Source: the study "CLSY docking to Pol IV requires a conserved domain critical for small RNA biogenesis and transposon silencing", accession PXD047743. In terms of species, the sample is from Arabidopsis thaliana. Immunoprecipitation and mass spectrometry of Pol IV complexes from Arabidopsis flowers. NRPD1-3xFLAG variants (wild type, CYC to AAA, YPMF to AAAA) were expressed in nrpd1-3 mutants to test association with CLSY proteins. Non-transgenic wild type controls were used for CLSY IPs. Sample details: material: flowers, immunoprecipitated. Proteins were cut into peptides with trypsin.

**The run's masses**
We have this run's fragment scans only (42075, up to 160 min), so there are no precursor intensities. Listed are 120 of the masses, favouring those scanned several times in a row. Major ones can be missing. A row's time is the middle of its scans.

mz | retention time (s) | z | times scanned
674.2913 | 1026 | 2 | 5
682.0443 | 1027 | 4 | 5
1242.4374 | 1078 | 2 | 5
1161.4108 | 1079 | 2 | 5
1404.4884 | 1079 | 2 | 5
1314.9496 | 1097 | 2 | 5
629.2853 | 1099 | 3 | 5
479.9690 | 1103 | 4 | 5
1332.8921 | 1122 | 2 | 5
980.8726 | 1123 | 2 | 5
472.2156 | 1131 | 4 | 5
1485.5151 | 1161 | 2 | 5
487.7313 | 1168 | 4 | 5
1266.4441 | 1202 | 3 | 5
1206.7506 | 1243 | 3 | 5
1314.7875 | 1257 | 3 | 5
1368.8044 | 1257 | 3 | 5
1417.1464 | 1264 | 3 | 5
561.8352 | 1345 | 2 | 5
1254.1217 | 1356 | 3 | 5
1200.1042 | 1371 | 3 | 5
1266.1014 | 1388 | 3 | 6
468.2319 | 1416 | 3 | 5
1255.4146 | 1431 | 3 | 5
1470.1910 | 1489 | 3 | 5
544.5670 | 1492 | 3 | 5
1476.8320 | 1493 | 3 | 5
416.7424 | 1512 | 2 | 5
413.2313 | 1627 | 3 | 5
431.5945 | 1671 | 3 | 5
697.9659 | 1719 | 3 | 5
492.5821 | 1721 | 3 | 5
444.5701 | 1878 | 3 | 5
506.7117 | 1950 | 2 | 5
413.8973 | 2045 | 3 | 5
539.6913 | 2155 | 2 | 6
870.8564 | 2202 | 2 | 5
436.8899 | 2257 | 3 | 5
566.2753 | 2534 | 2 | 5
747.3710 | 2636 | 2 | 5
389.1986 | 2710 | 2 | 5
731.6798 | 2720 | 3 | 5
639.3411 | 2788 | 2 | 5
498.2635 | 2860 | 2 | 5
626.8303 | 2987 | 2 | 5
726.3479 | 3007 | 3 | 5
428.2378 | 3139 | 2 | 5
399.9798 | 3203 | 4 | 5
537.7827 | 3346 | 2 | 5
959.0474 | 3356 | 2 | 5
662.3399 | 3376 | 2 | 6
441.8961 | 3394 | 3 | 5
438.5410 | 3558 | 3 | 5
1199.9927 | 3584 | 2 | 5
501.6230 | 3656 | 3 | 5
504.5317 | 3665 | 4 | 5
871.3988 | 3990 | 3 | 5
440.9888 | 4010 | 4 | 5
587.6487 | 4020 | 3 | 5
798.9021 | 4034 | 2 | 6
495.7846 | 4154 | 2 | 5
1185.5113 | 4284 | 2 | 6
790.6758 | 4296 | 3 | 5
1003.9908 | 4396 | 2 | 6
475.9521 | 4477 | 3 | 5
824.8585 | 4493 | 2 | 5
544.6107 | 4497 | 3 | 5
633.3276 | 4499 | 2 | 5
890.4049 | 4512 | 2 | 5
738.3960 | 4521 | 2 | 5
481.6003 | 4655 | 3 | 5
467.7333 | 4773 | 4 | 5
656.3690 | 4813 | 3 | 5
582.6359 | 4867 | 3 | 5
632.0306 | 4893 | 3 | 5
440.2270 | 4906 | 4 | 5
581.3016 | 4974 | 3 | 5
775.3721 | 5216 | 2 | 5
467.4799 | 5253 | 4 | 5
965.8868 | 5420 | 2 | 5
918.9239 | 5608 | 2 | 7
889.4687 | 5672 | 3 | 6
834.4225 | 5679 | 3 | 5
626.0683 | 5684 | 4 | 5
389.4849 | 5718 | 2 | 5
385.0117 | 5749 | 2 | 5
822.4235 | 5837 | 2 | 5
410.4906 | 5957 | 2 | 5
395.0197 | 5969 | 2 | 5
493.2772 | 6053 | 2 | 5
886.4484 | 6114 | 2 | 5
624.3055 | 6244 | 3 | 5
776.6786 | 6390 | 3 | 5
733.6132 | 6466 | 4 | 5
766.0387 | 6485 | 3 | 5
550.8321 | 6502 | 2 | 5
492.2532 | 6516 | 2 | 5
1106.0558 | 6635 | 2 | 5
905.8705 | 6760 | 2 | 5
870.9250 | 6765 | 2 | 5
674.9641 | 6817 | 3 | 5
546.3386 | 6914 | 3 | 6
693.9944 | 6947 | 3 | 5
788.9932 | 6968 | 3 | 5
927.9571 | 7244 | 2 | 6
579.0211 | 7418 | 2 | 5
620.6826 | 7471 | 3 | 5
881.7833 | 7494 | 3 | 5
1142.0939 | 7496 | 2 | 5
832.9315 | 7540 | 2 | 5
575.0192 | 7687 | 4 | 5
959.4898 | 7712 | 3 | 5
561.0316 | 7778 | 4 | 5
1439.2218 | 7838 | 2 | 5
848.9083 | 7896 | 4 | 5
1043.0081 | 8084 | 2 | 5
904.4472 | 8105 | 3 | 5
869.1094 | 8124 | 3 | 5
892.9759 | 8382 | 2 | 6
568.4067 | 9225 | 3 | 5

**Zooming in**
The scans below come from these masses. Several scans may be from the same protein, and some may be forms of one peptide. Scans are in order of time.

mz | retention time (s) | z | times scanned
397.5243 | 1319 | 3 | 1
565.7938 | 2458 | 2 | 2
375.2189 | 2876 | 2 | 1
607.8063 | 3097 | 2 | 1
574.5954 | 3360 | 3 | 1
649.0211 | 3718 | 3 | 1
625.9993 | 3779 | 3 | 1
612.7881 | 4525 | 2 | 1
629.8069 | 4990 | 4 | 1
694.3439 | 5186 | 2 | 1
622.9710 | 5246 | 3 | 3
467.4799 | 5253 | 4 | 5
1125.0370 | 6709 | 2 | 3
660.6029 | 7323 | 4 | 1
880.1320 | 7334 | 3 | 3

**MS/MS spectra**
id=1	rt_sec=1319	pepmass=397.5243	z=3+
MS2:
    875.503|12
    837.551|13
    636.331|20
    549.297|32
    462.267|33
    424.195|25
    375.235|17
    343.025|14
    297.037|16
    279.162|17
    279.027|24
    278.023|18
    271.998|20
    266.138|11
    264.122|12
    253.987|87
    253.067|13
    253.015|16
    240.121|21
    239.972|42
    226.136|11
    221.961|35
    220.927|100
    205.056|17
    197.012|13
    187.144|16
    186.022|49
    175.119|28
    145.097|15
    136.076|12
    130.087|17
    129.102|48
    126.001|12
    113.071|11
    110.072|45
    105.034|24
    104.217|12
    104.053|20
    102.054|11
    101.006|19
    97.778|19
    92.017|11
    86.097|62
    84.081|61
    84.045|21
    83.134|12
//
Putative IDs:
1. TAHNMSSSSLR	firm
Source protein: Vacuolar cation/proton exchanger 1 (CAX1, Q39253) (or a close relative)
Labelled peaks:
- 175.119: y1
- 375.235: y3
- 462.267: y4
- 549.297: y5
- 636.331: y6
- 424.195: b4
- 145.097: a2
- 86.097: imm L/I
- 104.053: imm M
- 110.072: imm H

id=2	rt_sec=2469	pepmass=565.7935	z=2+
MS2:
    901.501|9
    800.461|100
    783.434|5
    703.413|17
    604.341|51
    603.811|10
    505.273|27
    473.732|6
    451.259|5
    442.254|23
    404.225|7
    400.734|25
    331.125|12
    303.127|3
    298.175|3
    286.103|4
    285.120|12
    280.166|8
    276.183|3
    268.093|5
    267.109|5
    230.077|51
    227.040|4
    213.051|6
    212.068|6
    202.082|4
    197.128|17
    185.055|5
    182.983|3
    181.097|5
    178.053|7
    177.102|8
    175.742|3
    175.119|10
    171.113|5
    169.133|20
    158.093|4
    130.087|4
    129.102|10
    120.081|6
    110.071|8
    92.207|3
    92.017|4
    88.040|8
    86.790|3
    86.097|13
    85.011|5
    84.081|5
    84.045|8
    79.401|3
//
Putative IDs:
1. DNTPVVTTQR	firm
Source protein: Exocyst complex component SEC3A (SEC3A, Q9SX85) (or a close relative)
Labelled peaks:
- 175.119: y1
- 404.225: y3
- 505.273: y4
- 604.341: y5
- 703.413: y6
- 800.461: y7
- 400.734: y7++
- 901.501: y8
- 451.259: y8++
- 230.077: b2
- 331.125: b3
- 158.093: y1-NH3
- 783.434: y7-NH3
- 442.254: y8-H2O++
- 212.068: b2-H2O
- 213.051: b2-NH3
- 88.040: a1
- 202.082: a2
- 303.127: a3
- 169.133: internal PV-CO
- 197.128: internal PV
- 280.166: internal TPV-H2O
- 298.175: internal TPV
- 84.045: imm Q-NH3

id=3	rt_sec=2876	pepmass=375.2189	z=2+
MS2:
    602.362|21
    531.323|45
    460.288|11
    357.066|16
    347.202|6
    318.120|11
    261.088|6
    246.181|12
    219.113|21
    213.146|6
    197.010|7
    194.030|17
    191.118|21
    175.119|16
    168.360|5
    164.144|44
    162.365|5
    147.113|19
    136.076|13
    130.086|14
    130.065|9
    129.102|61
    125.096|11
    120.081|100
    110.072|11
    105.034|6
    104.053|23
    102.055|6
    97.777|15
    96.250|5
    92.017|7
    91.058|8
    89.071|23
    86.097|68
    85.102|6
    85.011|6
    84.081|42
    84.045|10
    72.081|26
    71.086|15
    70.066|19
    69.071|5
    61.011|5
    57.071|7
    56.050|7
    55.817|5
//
Putative IDs:
1. FAAVSVR	tentative
2. FAALATR	speculative
Another sequence also explains some of the peaks.
Labelled peaks for the first candidate:
- 175.119: y1
- 460.288: y4
- 531.323: y5
- 602.362: y6
- 219.113: b2
- 191.118: a2
- 72.081: imm V
- 120.081: imm F

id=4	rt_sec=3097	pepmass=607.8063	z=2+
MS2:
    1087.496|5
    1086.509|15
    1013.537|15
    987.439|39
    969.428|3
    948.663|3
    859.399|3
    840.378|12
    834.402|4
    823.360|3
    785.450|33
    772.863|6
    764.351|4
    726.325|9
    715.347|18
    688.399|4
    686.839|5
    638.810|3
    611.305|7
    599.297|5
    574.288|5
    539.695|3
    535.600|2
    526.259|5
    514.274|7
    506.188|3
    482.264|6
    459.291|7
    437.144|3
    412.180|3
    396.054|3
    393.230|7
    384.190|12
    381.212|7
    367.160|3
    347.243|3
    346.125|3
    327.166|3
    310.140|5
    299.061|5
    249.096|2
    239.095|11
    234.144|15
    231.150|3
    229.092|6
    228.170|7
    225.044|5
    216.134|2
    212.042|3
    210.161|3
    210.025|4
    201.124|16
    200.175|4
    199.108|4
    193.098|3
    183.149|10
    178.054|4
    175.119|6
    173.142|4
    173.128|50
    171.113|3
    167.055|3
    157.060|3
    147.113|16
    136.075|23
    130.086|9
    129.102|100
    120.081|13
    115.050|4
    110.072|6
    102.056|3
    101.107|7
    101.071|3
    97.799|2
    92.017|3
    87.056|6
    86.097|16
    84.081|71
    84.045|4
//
Putative IDs:
1. KVFNDETFSK	firm
Source protein: D-3-phosphoglycerate dehydrogenase 2, chloroplastic (PGDH2, O04130)
Labelled peaks:
- 147.113: y1
- 234.144: y2
- 381.212: y3
- 482.264: y4
- 611.305: y5
- 726.325: y6
- 840.378: y7
- 987.439: y8
- 1086.509: y9
- 228.170: b2
- 834.402: b7
- 129.102: y1-H2O
- 130.086: y1-NH3
- 216.134: y2-H2O
- 823.360: y7-NH3
- 412.180: y7-NH3++
- 969.428: y8-H2O
- 210.161: b2-H2O
- 715.347: b6-H2O
- 101.107: a1
- 200.175: a2
- 347.243: a3
- 599.297: precursor-NH3++
- 346.125: internal DET
- 506.188: internal FNDE
- 84.045: imm E-H2O
- 84.081: imm K-NH3
- 87.056: imm N
- 102.056: imm E
- 120.081: imm F
Probable second peptide in the scan: SLGGNPTQAQLK (2+), giving b2 201.124, y4 459.291, b6 526.259, y6 688.399, y7 785.450, y10 1013.537

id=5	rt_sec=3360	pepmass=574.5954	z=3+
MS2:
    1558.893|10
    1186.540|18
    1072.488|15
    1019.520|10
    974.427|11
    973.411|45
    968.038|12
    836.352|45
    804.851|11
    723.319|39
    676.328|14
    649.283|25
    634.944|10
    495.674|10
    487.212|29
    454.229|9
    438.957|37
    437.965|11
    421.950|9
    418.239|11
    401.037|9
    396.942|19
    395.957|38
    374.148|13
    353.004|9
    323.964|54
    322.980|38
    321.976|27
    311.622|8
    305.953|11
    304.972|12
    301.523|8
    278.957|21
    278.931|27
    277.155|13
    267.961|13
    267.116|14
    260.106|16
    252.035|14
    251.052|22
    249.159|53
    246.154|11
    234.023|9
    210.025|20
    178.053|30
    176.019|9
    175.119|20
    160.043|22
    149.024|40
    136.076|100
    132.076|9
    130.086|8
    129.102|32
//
Putative IDs:
1. LYMQNVHC(cam)EETAAR	firm
Source protein: RING-type E3 ubiquitin transferase (At1g52780, F4IEK8)
Labelled peaks:
- 175.119: y1
- 246.154: y2
- 418.239: y4
- 676.328: y6
- 836.352: y7
- 973.411: y8
- 487.212: y8++
- 1072.488: y9
- 1186.540: y10
- 723.319: y12++
- 804.851: y13++
- 277.155: b2
- 649.283: y11-NH3++
- 249.159: a2
- 374.148: internal MQN
- 136.076: imm Y

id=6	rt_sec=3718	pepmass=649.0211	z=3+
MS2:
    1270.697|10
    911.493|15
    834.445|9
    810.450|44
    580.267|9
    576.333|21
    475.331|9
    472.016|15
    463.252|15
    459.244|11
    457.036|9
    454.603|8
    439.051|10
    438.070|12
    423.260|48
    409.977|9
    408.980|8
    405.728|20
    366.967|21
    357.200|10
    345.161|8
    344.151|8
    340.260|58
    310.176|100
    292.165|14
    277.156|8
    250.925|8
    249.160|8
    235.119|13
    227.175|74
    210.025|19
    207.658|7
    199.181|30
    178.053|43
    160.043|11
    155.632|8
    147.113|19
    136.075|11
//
Putative IDs:
1. LIQHENVTVTPHLGASTK	good
Source protein: D-3-phosphoglycerate dehydrogenase 2, chloroplastic (PGDH2, O04130)
Labelled peaks:
- 147.113: y1
- 463.252: y5
- 576.333: y6
- 357.200: y7++
- 810.450: y8
- 405.728: y8++
- 911.493: y9
- 227.175: b2
- 834.445: b7
- 459.244: b8-H2O++
- 199.181: a2

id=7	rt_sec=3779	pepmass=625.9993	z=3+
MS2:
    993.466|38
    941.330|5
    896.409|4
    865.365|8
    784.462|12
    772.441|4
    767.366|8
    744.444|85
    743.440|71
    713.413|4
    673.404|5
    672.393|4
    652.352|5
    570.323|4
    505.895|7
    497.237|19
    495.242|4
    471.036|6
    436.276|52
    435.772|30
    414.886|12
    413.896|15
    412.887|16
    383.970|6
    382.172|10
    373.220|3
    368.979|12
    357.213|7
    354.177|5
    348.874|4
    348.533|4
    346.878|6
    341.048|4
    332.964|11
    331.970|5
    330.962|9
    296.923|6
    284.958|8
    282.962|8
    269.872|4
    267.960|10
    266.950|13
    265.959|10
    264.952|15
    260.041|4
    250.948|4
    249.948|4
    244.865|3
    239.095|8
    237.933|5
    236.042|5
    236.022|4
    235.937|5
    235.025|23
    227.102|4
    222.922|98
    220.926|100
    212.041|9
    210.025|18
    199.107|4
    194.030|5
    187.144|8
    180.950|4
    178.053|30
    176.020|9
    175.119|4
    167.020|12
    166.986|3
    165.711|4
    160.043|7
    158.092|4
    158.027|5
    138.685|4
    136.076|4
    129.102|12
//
Putative IDs:
1. TLKEIQAVPEDEGYRK	good
Source protein: Probable NADH dehydrogenase [ubiquinone] 1 alpha subcomplex subunit 5, mitochondrial (At5g52840, Q9FLX7)
Labelled peaks:
- 652.352: y5
- 767.366: y6
- 896.409: y7
- 993.466: y8
- 497.237: y8++
- 713.413: b6
- 357.213: b6++
- 784.462: b7
- 129.102: y1-H2O
- 187.144: a2
- 136.076: imm Y

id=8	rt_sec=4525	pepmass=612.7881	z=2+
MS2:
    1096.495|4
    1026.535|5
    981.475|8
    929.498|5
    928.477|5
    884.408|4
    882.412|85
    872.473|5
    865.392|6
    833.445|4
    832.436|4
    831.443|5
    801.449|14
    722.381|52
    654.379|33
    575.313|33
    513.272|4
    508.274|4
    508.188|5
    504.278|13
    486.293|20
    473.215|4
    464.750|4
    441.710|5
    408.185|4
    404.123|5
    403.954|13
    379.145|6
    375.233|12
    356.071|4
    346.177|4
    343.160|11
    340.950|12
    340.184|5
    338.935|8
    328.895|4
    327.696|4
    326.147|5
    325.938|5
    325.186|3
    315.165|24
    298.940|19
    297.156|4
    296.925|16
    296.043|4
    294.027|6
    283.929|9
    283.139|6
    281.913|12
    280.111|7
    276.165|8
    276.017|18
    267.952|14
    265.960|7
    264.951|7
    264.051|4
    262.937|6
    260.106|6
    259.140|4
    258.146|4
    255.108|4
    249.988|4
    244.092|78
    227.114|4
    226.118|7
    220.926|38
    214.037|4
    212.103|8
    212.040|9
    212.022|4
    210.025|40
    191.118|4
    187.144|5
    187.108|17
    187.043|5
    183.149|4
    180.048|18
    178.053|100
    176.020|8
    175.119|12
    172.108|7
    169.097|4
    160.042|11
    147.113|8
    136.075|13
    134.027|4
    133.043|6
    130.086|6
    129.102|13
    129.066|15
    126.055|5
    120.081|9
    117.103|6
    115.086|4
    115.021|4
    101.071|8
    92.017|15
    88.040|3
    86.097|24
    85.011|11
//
Putative IDs:
1. AGDVC(cam)FAEVTR	firm
Source protein: Serine/arginine-rich splicing factor SR34A (SR34A, A2RVS6)
Labelled peaks:
- 175.119: y1
- 276.165: y2
- 375.233: y3
- 504.278: y4
- 575.313: y5
- 722.381: y6
- 882.412: y7
- 441.710: y7++
- 981.475: y8
- 129.066: b2
- 244.092: b3
- 343.160: b4
- 259.140: y2-NH3
- 865.392: y7-NH3
- 101.071: a2
- 315.165: a4
- 379.145: internal C(cam)FA
- 508.188: internal C(cam)FAE
- 88.040: imm D
- 120.081: imm F
- 133.043: imm C(cam)

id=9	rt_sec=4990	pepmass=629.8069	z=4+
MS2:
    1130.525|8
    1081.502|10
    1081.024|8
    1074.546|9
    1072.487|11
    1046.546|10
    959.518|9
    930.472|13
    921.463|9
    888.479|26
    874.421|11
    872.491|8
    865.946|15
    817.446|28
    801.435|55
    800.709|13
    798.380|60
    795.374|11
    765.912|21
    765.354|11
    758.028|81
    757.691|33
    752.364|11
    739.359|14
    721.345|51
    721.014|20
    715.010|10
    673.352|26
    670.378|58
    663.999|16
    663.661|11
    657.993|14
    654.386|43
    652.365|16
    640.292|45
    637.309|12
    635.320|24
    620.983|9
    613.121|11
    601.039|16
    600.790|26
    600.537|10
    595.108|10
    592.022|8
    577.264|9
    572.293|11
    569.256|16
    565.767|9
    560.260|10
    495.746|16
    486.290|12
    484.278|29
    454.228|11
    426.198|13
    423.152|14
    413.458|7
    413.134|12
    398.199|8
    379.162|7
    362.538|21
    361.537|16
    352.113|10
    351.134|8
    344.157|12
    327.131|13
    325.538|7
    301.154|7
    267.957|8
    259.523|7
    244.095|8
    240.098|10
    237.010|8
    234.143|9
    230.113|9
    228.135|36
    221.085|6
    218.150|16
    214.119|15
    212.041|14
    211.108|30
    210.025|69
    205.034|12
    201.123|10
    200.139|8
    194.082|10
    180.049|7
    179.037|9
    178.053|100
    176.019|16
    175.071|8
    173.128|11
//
Putative IDs:
1. VQQGDEEEAGKLLEERESEAAAK	firm
Source protein: Probable sugar phosphate/phosphate translocator At4g32390 (At4g32390, Q9SUV2)
Labelled peaks:
- 218.150: y2
- 495.746: y9++
- 560.260: y10++
- 673.352: y12++
- 765.912: y14++
- 801.435: y15++
- 865.946: y16++
- 930.472: y17++
- 663.661: y18+++
- 1081.024: y20++
- 721.014: y20+++
- 228.135: b2
- 201.123: y2-NH3
- 921.463: y17-H2O++
- 211.108: b2-NH3
- 577.264: b11-H2O++
- 200.139: a2
- 663.999: y18+++ iso1
- 721.345: y20+++ iso1

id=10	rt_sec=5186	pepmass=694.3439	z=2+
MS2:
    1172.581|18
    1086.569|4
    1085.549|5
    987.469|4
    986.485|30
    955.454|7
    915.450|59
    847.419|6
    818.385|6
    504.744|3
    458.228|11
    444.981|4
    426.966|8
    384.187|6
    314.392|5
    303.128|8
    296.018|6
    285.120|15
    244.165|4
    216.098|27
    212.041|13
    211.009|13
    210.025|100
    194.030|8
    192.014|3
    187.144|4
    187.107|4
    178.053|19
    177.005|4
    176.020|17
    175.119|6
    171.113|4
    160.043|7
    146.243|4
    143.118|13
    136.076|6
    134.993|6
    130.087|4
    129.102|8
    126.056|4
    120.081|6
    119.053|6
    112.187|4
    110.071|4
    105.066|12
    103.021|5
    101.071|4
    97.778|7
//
Putative IDs:
1. SQSVAPPQWTMR	firm
Source protein: Exocyst complex component SEC3A (SEC3A, Q9SX85) (or a close relative)
Labelled peaks:
- 175.119: y1
- 818.385: y6
- 915.450: y7
- 458.228: y7++
- 986.485: y8
- 1085.549: y9
- 1172.581: y10
- 216.098: b2
- 303.128: b3
- 285.120: b3-H2O
- 384.187: b4-H2O
- 101.071: imm Q

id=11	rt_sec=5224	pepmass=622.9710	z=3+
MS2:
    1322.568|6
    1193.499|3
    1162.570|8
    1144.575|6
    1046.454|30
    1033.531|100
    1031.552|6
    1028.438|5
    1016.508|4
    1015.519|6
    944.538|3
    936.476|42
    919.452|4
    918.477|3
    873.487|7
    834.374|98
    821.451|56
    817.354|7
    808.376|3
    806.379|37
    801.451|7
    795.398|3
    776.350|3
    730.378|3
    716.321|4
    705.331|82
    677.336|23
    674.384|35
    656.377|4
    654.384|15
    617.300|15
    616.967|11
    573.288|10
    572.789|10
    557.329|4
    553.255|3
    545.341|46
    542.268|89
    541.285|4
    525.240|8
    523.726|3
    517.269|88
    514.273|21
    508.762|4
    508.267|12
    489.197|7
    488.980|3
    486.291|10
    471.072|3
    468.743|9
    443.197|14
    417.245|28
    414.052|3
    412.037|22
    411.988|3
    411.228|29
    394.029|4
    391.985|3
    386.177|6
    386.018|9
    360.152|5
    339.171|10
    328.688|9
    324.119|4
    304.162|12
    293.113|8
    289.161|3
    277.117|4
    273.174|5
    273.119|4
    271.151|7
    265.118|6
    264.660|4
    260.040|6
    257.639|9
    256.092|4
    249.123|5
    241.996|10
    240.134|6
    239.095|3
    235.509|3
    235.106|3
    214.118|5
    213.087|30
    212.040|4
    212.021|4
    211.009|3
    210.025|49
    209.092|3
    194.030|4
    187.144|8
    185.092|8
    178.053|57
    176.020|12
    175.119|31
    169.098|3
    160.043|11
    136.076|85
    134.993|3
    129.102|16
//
Putative IDs:
1. NRDGVYEPDFEKLER	firm
Source protein: Chlorophyll a-b binding protein, chloroplastic (AN1_LOCUS1714, A0A654EA44)
Labelled peaks:
- 175.119: y1
- 304.162: y2
- 417.245: y3
- 545.341: y4
- 273.174: y4++
- 674.384: y5
- 821.451: y6
- 411.228: y6++
- 936.476: y7
- 468.743: y7++
- 1033.531: y8
- 517.269: y8++
- 1162.570: y9
- 271.151: b2
- 386.177: b3
- 443.197: b4
- 542.268: b5
- 705.331: b6
- 834.374: b7
- 1046.454: b9
- 523.726: b9++
- 1322.568: b11
- 264.660: y4-NH3++
- 656.377: y5-H2O
- 328.688: y5-H2O++
- 919.452: y7-NH3
- 1015.519: y8-H2O
- 1016.508: y8-NH3
- 508.267: y8-H2O++
- 572.789: y9-H2O++
- 525.240: b5-NH3
- 817.354: b7-NH3
- 1028.438: b9-H2O
- 514.273: a5
- 677.336: a6
- 806.379: a7
- 616.967: precursor-H2O+++
- 617.300: precursor-NH3+++
- 185.092: internal PD-CO
- 213.087: internal PD
- 249.123: internal FE-CO
- 265.118: internal YE-CO
- 277.117: internal FE
- 293.113: internal YE
- 360.152: internal PDF
- 489.197: internal EPDF
- 730.378: internal PDFEKL
- 136.076: imm Y
- 573.288: y9-H2O++ iso1

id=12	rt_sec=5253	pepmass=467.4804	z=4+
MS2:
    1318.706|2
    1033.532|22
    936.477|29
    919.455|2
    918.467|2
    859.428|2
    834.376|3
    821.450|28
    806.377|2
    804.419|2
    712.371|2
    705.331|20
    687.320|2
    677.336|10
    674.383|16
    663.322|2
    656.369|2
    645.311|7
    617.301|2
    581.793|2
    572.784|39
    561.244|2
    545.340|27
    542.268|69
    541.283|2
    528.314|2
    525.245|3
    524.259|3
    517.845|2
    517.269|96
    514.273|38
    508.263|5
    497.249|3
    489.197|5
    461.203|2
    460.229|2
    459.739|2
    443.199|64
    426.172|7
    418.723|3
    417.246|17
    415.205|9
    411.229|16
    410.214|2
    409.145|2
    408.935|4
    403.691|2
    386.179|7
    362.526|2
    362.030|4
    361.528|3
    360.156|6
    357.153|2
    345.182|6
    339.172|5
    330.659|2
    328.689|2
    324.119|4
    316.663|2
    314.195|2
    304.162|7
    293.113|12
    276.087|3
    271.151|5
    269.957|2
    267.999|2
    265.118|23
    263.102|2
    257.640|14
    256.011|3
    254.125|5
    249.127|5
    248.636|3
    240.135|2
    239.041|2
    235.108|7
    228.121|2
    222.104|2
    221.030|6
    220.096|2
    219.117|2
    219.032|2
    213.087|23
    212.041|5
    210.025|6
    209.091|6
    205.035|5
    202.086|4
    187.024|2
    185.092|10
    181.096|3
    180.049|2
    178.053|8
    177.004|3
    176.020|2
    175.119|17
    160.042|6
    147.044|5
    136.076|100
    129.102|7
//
The same neutral mass as scan 11, at another charge and at about the same time. The peaks in common include scan 11's y3, y4, y5, y6, y6++, y7, y8 and y8++.
Putative IDs:
1. NRDGVYEPDFEKLER	firm
Source protein: Chlorophyll a-b binding protein, chloroplastic (AN1_LOCUS1714, A0A654EA44)
Labelled peaks:
- 175.119: y1
- 304.162: y2
- 417.246: y3
- 545.340: y4
- 674.383: y5
- 821.450: y6
- 411.229: y6++
- 936.477: y7
- 1033.532: y8
- 517.269: y8++
- 345.182: y8+++
- 581.793: y9++
- 663.322: y10++
- 271.151: b2
- 386.179: b3
- 443.199: b4
- 222.104: b4++
- 542.268: b5
- 705.331: b6
- 834.376: b7
- 528.314: y4-NH3
- 656.369: y5-H2O
- 328.689: y5-H2O++
- 804.419: y6-NH3
- 918.467: y7-H2O
- 919.455: y7-NH3
- 459.739: y7-H2O++
- 460.229: y7-NH3++
- 508.263: y8-H2O++
- 572.784: y9-H2O++
- 254.125: b2-NH3
- 426.172: b4-NH3
- 524.259: b5-H2O
- 525.245: b5-NH3
- 687.320: b6-H2O
- 415.205: a4
- 514.273: a5
- 677.336: a6
- 806.377: a7
- 185.092: internal PD-CO
- 213.087: internal PD
- 235.108: internal DF-CO
- 263.102: internal DF
- 265.118: internal YE-CO
- 293.113: internal YE
- 360.156: internal PDF
- 489.197: internal EPDF
- 136.076: imm Y

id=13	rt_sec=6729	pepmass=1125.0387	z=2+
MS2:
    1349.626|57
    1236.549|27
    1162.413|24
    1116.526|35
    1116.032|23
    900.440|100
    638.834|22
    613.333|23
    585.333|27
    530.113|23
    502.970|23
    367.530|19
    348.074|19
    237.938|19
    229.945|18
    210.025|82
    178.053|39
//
Putative IDs: not identified

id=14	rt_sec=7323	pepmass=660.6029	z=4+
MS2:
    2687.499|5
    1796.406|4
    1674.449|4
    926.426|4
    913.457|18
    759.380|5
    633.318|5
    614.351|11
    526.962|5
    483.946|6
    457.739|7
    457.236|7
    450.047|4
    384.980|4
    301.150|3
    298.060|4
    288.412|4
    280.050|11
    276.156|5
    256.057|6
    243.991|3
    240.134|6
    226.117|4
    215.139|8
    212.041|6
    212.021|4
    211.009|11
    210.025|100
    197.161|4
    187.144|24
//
Putative IDs:
1. TLEGLIAESKTEIPAATPSDPQLKE via the M+1 peak	tentative
Source protein: Probable NADH dehydrogenase [ubiquinone] 1 alpha subcomplex subunit 5, mitochondrial (At5g52840, Q9FLX7), if the peptide is right
Labelled peaks:
- 276.156: y2
- 614.351: y5
- 913.457: y8
- 457.236: y8++
- 215.139: b2
- 187.144: a2
- 240.134: internal PAA
- 457.739: y8++ iso1

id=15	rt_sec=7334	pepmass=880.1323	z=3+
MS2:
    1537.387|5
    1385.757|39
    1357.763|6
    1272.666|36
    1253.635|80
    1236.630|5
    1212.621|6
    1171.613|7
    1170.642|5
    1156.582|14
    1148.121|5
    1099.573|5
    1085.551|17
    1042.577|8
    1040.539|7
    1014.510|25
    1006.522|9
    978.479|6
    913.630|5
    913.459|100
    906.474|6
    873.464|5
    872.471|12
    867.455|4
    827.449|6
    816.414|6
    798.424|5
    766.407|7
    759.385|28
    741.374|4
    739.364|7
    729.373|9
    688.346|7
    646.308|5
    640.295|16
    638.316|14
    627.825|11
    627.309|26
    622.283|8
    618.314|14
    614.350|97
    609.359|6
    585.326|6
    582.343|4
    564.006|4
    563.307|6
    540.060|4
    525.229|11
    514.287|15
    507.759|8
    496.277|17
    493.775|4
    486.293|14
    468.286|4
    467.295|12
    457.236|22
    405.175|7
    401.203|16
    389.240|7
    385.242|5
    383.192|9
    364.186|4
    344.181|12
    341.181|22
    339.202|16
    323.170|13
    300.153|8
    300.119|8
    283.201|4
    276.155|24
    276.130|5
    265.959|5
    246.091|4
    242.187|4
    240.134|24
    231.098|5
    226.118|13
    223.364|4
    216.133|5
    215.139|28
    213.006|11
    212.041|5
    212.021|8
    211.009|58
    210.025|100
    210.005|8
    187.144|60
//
Putative IDs:
1. TLEGLIAESKTEIPAATPSDPQLKE	firm
Source protein: Probable NADH dehydrogenase [ubiquinone] 1 alpha subcomplex subunit 5, mitochondrial (At5g52840, Q9FLX7)
Labelled peaks:
- 276.155: y2
- 389.240: y3
- 614.350: y5
- 729.373: y6
- 816.414: y7
- 913.459: y8
- 457.236: y8++
- 1014.510: y9
- 507.759: y9++
- 1085.551: y10
- 1156.582: y11
- 1253.635: y12
- 906.474: y17++
- 1006.522: y19++
- 1212.621: y23++
- 215.139: b2
- 344.181: b3
- 401.203: b4
- 514.287: b5
- 827.449: b8
- 1042.577: b10
- 1272.666: b12
- 1385.757: b13
- 618.314: y12-H2O++
- 383.192: b4-H2O
- 496.277: b5-H2O
- 609.359: b6-H2O
- 563.307: b11-H2O++
- 627.825: b12-H2O++
- 187.144: a2
- 486.293: a5
- 1357.763: a13
- 216.133: internal SK
- 226.118: internal PQ
- 231.098: internal TE
- 240.134: internal PAA
- 242.187: internal LK
- 300.119: internal PSD
- 300.153: internal LEG
- 339.202: internal PQL
- 341.181: internal PAAT
- 467.295: internal PQLK
- 525.229: internal PSDPQ
- 638.316: internal PSDPQL

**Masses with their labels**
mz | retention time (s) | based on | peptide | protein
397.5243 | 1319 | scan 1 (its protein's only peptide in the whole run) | TAHNMSSSSLR | CAX1 (or a close relative) (rests on one peptide)
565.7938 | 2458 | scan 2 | DNTPVVTTQR | SEC3A (or a close relative)
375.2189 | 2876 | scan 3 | FAAVSVR (only a guess) | -
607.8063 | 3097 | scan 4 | KVFNDETFSK | PGDH2
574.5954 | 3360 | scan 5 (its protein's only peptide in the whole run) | LYMQNVHC(cam)EETAAR | RING-type E3 ubiquitin transferase (F4IEK8) (rests on one peptide)
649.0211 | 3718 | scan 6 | LIQHENVTVTPHLGASTK | PGDH2
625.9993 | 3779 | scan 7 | TLKEIQAVPEDEGYRK | At5g52840
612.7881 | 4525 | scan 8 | AGDVC(cam)FAEVTR | SR34A
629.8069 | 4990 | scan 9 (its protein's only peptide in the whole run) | VQQGDEEEAGKLLEERESEAAAK | At4g32390 (rests on one peptide)
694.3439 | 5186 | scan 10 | SQSVAPPQWTMR | SEC3A (or a close relative)
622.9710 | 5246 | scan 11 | NRDGVYEPDFEKLER | Chlorophyll a-b binding protein, chloroplastic (A0A654EA44)
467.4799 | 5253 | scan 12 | NRDGVYEPDFEKLER | Chlorophyll a-b binding protein, chloroplastic (A0A654EA44)
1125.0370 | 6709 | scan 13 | no label | -
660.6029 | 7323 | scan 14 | TLEGLIAESKTEIPAATPSDPQLKE via the M+1 peak (uncertain) | At5g52840, if the peptide is right
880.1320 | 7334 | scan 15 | TLEGLIAESKTEIPAATPSDPQLKE | At5g52840

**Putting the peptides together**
- Scans 2 and 10: 2 peptides of Exocyst complex component SEC3A (SEC3A, Q9SX85). These scans cover residues 116-127 and 167-176 of its 887 residues. Each could also come from a close relative.
- Scans 4 and 6: 2 peptides of D-3-phosphoglycerate dehydrogenase 2, chloroplastic (PGDH2, O04130). These scans cover residues 291-300 and 349-366 of its 624 residues.
- Scans 7 and 15: 2 peptides of Probable NADH dehydrogenase [ubiquinone] 1 alpha subcomplex subunit 5, mitochondrial (At5g52840, Q9FLX7). These scans cover residues 40-55 and 145-169 of its 169 residues. Scan 14 may belong here too.